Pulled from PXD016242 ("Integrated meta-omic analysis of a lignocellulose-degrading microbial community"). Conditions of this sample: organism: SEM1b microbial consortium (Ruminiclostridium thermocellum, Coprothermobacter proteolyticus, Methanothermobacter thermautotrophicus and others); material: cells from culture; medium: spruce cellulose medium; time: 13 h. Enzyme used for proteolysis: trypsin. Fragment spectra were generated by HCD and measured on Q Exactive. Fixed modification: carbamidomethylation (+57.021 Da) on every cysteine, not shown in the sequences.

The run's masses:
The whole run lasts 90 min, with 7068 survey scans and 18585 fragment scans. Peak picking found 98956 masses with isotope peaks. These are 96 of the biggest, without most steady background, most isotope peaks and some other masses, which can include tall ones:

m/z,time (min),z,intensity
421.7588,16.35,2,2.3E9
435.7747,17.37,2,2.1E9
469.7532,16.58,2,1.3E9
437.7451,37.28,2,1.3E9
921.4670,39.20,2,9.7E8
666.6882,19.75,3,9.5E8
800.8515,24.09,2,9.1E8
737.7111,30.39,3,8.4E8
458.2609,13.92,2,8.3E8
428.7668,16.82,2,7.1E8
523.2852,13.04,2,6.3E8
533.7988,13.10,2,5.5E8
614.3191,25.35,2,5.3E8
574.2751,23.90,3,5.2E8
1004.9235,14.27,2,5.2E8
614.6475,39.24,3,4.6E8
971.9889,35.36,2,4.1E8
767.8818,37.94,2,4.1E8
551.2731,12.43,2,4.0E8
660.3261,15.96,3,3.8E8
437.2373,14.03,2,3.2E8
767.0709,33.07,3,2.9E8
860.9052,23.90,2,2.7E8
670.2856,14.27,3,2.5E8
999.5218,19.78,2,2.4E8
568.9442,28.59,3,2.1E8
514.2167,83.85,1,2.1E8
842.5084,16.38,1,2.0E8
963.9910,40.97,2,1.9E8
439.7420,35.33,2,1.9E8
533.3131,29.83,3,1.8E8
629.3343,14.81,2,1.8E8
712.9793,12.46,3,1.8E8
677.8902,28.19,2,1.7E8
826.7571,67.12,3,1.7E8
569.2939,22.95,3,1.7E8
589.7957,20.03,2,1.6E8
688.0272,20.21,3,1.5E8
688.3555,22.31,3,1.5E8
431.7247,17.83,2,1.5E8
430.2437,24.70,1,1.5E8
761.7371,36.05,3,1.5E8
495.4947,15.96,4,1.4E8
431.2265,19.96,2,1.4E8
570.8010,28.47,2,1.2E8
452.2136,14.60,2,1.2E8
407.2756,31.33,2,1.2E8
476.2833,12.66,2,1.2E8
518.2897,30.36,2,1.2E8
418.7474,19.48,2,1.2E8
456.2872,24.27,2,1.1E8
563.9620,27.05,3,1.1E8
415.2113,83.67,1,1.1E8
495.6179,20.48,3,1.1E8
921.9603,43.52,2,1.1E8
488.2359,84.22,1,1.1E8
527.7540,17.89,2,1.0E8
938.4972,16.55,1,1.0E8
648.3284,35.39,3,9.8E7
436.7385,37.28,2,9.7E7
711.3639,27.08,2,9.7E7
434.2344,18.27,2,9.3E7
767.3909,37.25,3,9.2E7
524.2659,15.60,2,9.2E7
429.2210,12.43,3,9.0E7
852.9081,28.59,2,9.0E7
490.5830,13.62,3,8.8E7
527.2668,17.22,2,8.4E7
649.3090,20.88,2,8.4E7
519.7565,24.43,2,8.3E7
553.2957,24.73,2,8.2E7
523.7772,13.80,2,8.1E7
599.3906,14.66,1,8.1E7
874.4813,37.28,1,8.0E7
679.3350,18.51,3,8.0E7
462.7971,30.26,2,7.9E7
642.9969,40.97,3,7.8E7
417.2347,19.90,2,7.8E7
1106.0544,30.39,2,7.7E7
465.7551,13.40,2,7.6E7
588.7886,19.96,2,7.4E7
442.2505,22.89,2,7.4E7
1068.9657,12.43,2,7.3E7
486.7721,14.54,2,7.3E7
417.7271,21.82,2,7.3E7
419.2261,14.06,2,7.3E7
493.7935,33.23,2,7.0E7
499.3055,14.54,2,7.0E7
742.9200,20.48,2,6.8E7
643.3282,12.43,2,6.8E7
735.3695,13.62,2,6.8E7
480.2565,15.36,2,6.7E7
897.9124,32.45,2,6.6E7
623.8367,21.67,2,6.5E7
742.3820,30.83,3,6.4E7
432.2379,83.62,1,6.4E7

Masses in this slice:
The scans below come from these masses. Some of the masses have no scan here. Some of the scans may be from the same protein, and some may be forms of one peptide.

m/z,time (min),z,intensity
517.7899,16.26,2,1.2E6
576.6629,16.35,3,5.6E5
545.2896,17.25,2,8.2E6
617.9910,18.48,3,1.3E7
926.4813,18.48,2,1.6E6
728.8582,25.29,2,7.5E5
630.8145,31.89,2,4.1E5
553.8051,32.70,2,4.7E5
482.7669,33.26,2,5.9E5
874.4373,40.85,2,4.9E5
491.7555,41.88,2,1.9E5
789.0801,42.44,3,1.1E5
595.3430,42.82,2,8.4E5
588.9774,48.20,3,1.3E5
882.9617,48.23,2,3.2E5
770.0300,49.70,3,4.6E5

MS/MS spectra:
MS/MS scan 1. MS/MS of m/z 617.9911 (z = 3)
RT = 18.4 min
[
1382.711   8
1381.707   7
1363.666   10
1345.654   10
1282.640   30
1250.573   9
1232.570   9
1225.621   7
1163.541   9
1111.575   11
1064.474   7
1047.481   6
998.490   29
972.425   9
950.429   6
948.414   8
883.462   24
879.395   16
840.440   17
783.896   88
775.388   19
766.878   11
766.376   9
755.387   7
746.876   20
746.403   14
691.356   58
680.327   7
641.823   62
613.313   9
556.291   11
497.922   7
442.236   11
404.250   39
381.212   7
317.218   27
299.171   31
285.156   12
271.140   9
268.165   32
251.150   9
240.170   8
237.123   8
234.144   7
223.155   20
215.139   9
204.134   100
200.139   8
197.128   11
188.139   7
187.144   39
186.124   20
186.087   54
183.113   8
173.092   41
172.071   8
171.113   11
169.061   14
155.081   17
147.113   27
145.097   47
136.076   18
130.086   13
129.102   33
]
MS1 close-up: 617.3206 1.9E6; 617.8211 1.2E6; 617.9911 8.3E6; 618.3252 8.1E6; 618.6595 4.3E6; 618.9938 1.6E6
Putative IDs:
#1 ATIGQVGNIDHENVSIGK (high)
Explained peaks:
mz,ion
147.113,y1+
204.134,y2+
317.218,y3+
404.250,y4+
746.403,y7+
883.462,y8+
442.236,y8++
998.490,y9+
1111.575,y10+
556.291,y10++
1225.621,y11+
613.313,y11++
1282.640,y12+
641.823,y12++
1381.707,y13+
691.356,y13++
755.387,y14++
783.896,y15++
840.440,y16++
173.092,b2+
129.102,y1-H2O+
130.086,y1-NH3+
186.124,y2-H2O+
746.876,y14-NH3++
775.388,y15-NH3++
155.081,b2-H2O+
268.165,b3-H2O+
145.097,a2+
171.113,int(IG)
172.071,int(GN)
186.087,int(GQ)
187.144,int(TI-CO)
197.128,int(TI-H2O)
215.139,int(TI)
271.140,int(VGN)
285.156,int(GQV)
299.171,int(IGQ)
1382.711,y13+ 13C

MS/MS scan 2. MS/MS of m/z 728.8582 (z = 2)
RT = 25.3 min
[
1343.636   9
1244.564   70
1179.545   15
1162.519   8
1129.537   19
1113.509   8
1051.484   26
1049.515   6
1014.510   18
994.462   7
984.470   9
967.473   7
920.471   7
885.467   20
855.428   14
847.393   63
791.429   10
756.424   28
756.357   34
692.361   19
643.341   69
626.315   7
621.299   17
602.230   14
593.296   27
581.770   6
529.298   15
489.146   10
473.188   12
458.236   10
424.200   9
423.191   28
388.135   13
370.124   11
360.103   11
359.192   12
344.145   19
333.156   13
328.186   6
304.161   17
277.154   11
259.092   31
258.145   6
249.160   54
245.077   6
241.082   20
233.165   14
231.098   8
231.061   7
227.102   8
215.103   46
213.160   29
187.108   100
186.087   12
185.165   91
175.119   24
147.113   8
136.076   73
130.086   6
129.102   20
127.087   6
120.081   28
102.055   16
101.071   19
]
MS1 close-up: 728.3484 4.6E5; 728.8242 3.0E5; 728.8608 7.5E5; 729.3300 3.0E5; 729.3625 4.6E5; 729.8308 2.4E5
Putative IDs:
#1 IVDDEELPLEER (fairly high)
Explained peaks:
mz,ion
175.119,y1+
304.161,y2+
643.341,y5+
756.424,y6+
885.467,y7+
1014.510,y8+
1129.537,y9+
1244.564,y10+
1343.636,y11+
213.160,b2+
328.186,b3+
626.315,y5-NH3+
185.165,a2+
360.103,int(DDE)
489.146,int(DDEE)
102.055,imm(E)

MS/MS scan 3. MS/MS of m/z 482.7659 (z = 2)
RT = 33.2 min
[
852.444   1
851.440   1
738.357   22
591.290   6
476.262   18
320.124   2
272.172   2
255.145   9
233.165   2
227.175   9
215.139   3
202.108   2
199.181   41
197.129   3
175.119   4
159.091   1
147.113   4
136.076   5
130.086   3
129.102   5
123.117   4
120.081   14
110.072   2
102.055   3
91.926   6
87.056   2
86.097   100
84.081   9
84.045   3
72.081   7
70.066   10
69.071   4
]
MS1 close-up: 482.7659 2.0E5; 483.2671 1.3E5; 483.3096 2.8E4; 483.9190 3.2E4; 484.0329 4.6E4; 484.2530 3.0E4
Putative IDs:
#1 IIFDGFPR (fairly high)
Explained peaks:
mz,ion
175.119,y1+
272.172,y2+
476.262,y4+
591.290,y5+
738.357,y6+
851.440,y7+
227.175,b2+
255.145,y2-NH3+
199.181,a2+
320.124,int(FDG)
70.066,imm(P)
86.097,imm(L/I)
120.081,imm(F)
852.444,y7+ 13C

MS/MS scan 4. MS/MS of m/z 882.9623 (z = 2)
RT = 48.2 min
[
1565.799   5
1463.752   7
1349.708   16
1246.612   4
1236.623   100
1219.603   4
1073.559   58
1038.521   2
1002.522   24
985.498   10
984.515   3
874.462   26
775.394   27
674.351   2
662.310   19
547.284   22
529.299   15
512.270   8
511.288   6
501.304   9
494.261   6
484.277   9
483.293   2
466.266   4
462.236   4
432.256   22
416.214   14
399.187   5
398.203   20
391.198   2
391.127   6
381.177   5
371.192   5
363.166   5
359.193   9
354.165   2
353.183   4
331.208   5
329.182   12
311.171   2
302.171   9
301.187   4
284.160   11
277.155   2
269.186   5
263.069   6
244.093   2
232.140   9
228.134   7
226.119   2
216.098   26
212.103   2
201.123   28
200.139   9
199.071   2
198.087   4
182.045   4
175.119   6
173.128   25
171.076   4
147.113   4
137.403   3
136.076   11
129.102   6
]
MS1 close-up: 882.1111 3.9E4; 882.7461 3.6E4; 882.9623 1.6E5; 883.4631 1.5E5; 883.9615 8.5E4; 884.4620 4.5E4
Putative IDs:
#1 SLTNIYAQVIDDTVGR (high)
Explained peaks:
mz,ion
175.119,y1+
232.140,y2+
331.208,y3+
432.256,y4+
547.284,y5+
662.310,y6+
775.394,y7+
874.462,y8+
1002.522,y9+
1073.559,y10+
1236.623,y11+
1349.708,y12+
1463.752,y13+
201.123,b2+
302.171,b3+
416.214,b4+
529.299,b5+
984.515,y9-H2O+
985.498,y9-NH3+
1219.603,y11-NH3+
284.160,b3-H2O+
398.203,b4-H2O+
399.187,b4-NH3+
511.288,b5-H2O+
512.270,b5-NH3+
674.351,b6-H2O+
173.128,a2+
501.304,a5+
198.087,int(TN-H2O)
200.139,int(NI-CO)
216.098,int(TN)
228.134,int(NI)
277.155,int(IY)
311.171,int(LTN-H2O)
329.182,int(LTN)
363.166,int(YAQ)
391.198,int(NIY)
462.236,int(NIYA)
136.076,imm(Y)

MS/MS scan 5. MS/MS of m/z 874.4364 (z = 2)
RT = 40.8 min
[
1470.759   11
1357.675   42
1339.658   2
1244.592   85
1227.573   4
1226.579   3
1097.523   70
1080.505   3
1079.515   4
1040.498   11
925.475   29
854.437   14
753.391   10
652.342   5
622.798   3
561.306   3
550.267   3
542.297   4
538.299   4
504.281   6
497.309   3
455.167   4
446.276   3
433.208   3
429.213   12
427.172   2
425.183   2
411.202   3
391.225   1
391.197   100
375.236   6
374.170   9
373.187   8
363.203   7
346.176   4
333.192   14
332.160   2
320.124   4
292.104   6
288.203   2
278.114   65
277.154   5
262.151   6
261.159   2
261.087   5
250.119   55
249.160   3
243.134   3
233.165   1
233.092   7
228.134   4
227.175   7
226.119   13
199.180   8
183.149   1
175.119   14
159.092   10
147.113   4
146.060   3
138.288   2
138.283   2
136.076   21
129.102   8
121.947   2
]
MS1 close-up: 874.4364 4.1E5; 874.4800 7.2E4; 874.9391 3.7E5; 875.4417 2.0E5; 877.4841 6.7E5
Putative IDs:
#1 NYLLFGDATTNYSIR (high)
Explained peaks:
mz,ion
175.119,y1+
288.203,y2+
375.236,y3+
538.299,y4+
652.342,y5+
753.391,y6+
854.437,y7+
925.475,y8+
1040.498,y9+
1097.523,y10+
1244.592,y11+
622.798,y11++
1357.675,y12+
1470.759,y13+
278.114,b2+
391.197,b3+
504.281,b4+
1080.505,y10-NH3+
1226.579,y11-H2O+
1227.573,y11-NH3+
1339.658,y12-H2O+
261.087,b2-NH3+
373.187,b3-H2O+
374.170,b3-NH3+
250.119,a2+
363.203,a3+
199.180,int(LL-CO)
227.175,int(LL)
233.165,int(LF-CO)
249.160,int(YL-CO)
261.159,int(LF)
277.154,int(YL)
320.124,int(FGD)
433.208,int(LFGD)
136.076,imm(Y)

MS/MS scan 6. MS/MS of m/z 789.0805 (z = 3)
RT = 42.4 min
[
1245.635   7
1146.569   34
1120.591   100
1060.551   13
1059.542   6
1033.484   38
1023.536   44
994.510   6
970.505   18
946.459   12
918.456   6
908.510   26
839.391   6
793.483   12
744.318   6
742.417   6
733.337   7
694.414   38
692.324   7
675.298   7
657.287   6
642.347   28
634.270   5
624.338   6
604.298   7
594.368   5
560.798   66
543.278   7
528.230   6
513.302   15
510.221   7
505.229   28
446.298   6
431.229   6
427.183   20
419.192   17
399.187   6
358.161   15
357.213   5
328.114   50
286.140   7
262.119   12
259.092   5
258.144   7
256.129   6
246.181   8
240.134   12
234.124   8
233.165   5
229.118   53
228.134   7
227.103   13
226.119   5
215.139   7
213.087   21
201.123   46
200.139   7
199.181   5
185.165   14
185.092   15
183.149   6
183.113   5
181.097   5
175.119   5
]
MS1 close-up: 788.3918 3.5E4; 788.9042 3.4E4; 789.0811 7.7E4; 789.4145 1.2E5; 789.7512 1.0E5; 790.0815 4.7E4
Putative IDs:
#1 VEEFVEKGDLVPDDVTFSLVK (high)
Explained peaks:
mz,ion
246.181,y2+
446.298,y4+
694.414,y6+
793.483,y7+
908.510,y8+
1023.536,y9+
1120.591,y10+
560.798,y10++
229.118,b2+
358.161,b3+
505.229,b4+
604.298,b5+
733.337,b6+
918.456,b8+
1033.484,b9+
1146.569,b10+
1245.635,b11+
215.139,y4-NH3++
1060.551,y19-NH3++
201.123,a2+
185.092,int(PD-CO)
213.087,int(PD)
240.134,int(EK-H2O)
258.144,int(EK)
259.092,int(EE)
286.140,int(GDL)
328.114,int(PDD)
357.213,int(VEK)
427.183,int(VPDD)
528.230,int(PDDVT)
675.298,int(PDDVTF)

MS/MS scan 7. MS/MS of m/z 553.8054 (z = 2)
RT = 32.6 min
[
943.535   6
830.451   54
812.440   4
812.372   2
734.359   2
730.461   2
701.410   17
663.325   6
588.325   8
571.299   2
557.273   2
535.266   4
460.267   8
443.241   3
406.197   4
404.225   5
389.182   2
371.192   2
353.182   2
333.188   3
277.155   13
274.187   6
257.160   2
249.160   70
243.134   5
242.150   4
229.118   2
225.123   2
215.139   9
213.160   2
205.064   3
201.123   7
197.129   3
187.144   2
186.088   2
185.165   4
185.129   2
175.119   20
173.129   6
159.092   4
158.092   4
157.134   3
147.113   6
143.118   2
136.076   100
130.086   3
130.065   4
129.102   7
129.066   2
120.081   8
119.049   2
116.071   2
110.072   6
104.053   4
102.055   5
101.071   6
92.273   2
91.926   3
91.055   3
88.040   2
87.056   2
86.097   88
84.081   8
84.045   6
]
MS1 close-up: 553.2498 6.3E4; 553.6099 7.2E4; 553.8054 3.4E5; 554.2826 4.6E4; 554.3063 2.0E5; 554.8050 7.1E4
Putative IDs:
#1 YIELQWVR (high)
Explained peaks:
mz,ion
175.119,y1+
274.187,y2+
460.267,y3+
588.325,y4+
701.410,y5+
830.451,y6+
943.535,y7+
277.155,b2+
406.197,b3+
158.092,y1-NH3+
257.160,y2-NH3+
443.241,y3-NH3+
571.299,y4-NH3+
812.440,y6-H2O+
249.160,a2+
215.139,int(IE-CO)
225.123,int(IE-H2O)
242.150,int(LQ)
243.134,int(IE)
353.182,int(ELQ-H2O)
371.192,int(ELQ)
557.273,int(ELQW)
84.045,imm(E-H2O)
86.097,imm(L/I)
101.071,imm(Q)
102.055,imm(E)
136.076,imm(Y)
159.092,imm(W)

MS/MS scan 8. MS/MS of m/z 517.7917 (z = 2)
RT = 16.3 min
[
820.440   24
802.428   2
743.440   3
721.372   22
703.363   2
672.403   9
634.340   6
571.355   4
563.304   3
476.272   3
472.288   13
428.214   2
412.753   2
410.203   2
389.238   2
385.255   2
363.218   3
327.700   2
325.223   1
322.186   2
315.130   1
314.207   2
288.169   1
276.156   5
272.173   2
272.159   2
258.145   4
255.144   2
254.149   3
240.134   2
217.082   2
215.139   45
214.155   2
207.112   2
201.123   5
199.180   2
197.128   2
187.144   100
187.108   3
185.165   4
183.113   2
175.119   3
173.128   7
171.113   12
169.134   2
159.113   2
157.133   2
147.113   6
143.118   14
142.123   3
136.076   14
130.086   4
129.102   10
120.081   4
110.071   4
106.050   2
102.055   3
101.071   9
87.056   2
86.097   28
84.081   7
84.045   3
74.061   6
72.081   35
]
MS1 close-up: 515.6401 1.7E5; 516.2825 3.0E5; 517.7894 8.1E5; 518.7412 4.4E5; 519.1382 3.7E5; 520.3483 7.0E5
Putative IDs:
#1 TLVSASSLEK (high)
Explained peaks:
mz,ion
147.113,y1+
276.156,y2+
389.238,y3+
476.272,y4+
563.304,y5+
634.340,y6+
721.372,y7+
820.440,y8+
215.139,b2+
314.207,b3+
129.102,y1-H2O+
130.086,y1-NH3+
258.145,y2-H2O+
703.363,y7-H2O+
802.428,y8-H2O+
197.128,b2-H2O+
74.061,a1+
187.144,a2+
159.113,int(VS-CO)
173.128,int(SL-CO)
183.113,int(SL-H2O)
187.108,int(VS)
201.123,int(SL)
72.081,imm(V)
84.045,imm(E-H2O)
84.081,imm(K-NH3)
86.097,imm(L/I)
102.055,imm(E)

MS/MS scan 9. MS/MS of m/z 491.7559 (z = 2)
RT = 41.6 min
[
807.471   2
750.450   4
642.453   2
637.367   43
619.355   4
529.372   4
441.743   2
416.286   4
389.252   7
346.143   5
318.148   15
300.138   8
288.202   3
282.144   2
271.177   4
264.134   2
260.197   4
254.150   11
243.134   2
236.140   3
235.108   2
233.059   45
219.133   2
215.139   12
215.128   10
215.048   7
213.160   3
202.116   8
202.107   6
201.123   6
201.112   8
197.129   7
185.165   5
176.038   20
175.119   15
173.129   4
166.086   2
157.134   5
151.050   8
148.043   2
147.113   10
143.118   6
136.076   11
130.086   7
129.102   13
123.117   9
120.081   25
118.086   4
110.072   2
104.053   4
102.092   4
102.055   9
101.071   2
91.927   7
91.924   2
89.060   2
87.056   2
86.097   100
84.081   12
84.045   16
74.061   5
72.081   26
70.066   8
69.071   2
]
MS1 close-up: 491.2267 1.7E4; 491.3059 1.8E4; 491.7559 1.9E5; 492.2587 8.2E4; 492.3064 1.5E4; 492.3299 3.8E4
Putative IDs: no confident match

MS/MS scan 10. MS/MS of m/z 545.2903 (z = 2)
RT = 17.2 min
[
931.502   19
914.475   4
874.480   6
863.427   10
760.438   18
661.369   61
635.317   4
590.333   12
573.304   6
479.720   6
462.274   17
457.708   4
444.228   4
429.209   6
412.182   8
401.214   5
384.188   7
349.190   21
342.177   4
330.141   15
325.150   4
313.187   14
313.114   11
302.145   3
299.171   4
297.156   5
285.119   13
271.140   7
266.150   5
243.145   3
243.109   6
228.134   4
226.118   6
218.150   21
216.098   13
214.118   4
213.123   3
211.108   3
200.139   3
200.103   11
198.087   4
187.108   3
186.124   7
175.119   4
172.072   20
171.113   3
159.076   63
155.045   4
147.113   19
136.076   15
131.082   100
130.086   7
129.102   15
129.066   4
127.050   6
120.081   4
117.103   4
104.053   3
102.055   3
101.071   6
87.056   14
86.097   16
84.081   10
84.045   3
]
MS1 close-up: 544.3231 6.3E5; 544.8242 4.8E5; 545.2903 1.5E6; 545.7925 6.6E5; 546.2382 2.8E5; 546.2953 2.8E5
Putative IDs:
#1 SAGNVAQLMAK (high)
Explained peaks:
mz,ion
147.113,y1+
218.150,y2+
349.190,y3+
462.274,y4+
590.333,y5+
661.369,y6+
760.438,y7+
874.480,y8+
931.502,y9+
159.076,b2+
216.098,b3+
330.141,b4+
429.209,b5+
129.102,y1-H2O+
130.086,y1-NH3+
200.139,y2-H2O+
573.304,y5-NH3+
914.475,y9-NH3+
198.087,b3-H2O+
313.114,b4-NH3+
412.182,b5-NH3+
131.082,a2+
302.145,a4+
401.214,a5+
129.066,int(AG)
171.113,int(VA)
172.072,int(GN)
186.124,int(NV-CO)
200.103,int(AQ)
214.118,int(NV)
243.109,int(AGN)
271.140,int(GNV)
299.171,int(VAQ)
313.187,int(AQL)
342.177,int(AGNV)
444.228,int(AQLM)
84.045,imm(Q-NH3)
84.081,imm(K-NH3)
86.097,imm(L/I)
87.056,imm(N)
101.071,imm(Q)
104.053,imm(M)

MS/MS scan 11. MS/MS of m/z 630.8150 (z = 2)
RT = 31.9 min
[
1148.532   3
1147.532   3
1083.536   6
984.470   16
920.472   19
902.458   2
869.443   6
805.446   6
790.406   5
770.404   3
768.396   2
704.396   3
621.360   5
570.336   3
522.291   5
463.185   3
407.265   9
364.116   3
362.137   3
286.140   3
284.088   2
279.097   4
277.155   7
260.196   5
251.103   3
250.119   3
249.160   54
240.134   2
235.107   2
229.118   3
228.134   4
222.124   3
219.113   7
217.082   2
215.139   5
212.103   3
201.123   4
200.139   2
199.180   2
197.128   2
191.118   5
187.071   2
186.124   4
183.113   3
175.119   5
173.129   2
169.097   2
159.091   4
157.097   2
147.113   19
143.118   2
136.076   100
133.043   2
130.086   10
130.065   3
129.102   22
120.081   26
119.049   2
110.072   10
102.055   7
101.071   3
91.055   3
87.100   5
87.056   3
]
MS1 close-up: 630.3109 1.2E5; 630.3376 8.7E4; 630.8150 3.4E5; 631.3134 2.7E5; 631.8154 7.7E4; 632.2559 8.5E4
Putative IDs:
#1 LYDTM(+15.99)VDFLK (high)
Explained peaks:
mz,ion
147.113,y1+
260.196,y2+
407.265,y3+
522.291,y4+
621.360,y5+
768.396,y6+
869.443,y7+
984.470,y8+
1147.532,y9+
277.155,b2+
129.102,y1-H2O+
130.086,y1-NH3+
704.396,y6-CH4SO+
805.446,y7-CH4SO+
920.472,y8-CH4SO+
1083.536,y9-CH4SO+
249.160,a2+
217.082,int(DT)
251.103,int(YD-CO)
279.097,int(YD)
362.137,int(M(+15.99)VD)
364.116,int(DTM(+15.99))
463.185,int(DTM(+15.99)V)
120.081,imm(F)
136.076,imm(Y)
1148.532,y9+ 13C

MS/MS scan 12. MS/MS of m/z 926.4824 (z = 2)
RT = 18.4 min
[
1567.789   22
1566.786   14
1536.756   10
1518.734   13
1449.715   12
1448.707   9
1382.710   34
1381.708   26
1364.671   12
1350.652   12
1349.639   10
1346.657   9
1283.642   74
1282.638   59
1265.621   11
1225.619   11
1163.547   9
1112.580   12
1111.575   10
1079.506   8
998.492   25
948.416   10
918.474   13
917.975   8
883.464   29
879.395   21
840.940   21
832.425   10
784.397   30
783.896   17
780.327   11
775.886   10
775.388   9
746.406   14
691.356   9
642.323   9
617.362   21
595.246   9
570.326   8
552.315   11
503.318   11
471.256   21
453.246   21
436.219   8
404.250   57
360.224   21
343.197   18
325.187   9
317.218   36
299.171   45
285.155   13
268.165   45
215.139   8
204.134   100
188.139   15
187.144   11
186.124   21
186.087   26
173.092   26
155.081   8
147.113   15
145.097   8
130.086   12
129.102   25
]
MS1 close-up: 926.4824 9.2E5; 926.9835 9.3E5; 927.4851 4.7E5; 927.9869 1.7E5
Same neutral mass as scan 1, at another charge and at about the same time. Recurring here: scan 1's y8+, y9+, y10+, y11+, y12+, y13+, y13++ and y15++.
Putative IDs:
#1 ATIGQVGNIDHENVSIGK (high)
Explained peaks:
mz,ion
147.113,y1+
204.134,y2+
317.218,y3+
404.250,y4+
503.318,y5+
617.362,y6+
746.406,y7+
883.464,y8+
998.492,y9+
1111.575,y10+
1225.619,y11+
1282.638,y12+
1381.708,y13+
691.356,y13++
1566.786,y15+
783.896,y15++
173.092,b2+
343.197,b4+
471.256,b5+
570.326,b6+
1349.639,b13+
1448.707,b14+
129.102,y1-H2O+
130.086,y1-NH3+
186.124,y2-H2O+
1265.621,y12-NH3+
1364.671,y13-NH3+
775.388,y15-NH3++
155.081,b2-H2O+
268.165,b3-H2O+
325.187,b4-H2O+
453.246,b5-H2O+
552.315,b6-H2O+
145.097,a2+
917.975,prec-NH3++
186.087,int(GQ)
187.144,int(TI-CO)
215.139,int(TI)
285.155,int(GQV)
299.171,int(IGQ)
775.886,y15-NH3++ 13C
784.397,y15++ 13C
918.474,prec-NH3++ 13C
1112.580,y10+ 13C
1283.642,y12+ 13C
1350.652,b13+ 13C
1382.710,y13+ 13C
1449.715,b14+ 13C
1567.789,y15+ 13C

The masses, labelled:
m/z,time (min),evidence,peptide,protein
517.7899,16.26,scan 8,TLVSASSLEK,rplR
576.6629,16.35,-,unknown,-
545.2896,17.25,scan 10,SAGNVAQLMAK,rplB
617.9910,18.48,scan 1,ATIGQVGNIDHENVSIGK,rplB
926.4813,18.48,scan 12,ATIGQVGNIDHENVSIGK,rplB
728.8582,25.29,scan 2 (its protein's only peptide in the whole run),IVDDEELPLEER,DUF6630 domain-containing protein (A3DJC7) (rests on one peptide)
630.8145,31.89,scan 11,LYDTM(+15.99)VDFLK,Uncharacterized protein (A3DKA5)
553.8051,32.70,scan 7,YIELQWVR,Uncharacterized protein (A3DKA5)
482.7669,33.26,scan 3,IIFDGFPR,adk
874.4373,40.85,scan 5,NYLLFGDATTNYSIR,Uncharacterized protein (A3DKA5)
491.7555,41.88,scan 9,unknown,-
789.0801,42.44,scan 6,VEEFVEKGDLVPDDVTFSLVK,adk
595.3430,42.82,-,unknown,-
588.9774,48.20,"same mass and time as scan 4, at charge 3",SLTNIYAQVIDDTVGR,rplR
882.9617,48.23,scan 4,SLTNIYAQVIDDTVGR,rplR
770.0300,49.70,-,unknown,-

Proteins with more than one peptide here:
- Scans 1, 10 and 12: 2 peptides of Large ribosomal subunit protein uL2 (rplB, A3DJH5, Acetivibrio thermocellus). These scans cover residues 157-167 and 190-207 of its 275 residues.
- Scans 3 and 6: 2 peptides of Adenylate kinase (adk, B5Y967, Coprothermobacter proteolyticus). These scans cover residues 51-71 and 83-90 of its 212 residues.
- Scans 4 and 8: 2 peptides of Large ribosomal subunit protein uL18 (rplR, A3DJI8, Acetivibrio thermocellus). These scans cover residues 36-61 of its 122 residues.
- Scans 5, 7 and 11: 3 peptides of Uncharacterized protein (Cthe_3189, A3DKA5, Acetivibrio thermocellus). These scans cover residues 112-121, 125-132 and 162-176 of its 205 residues.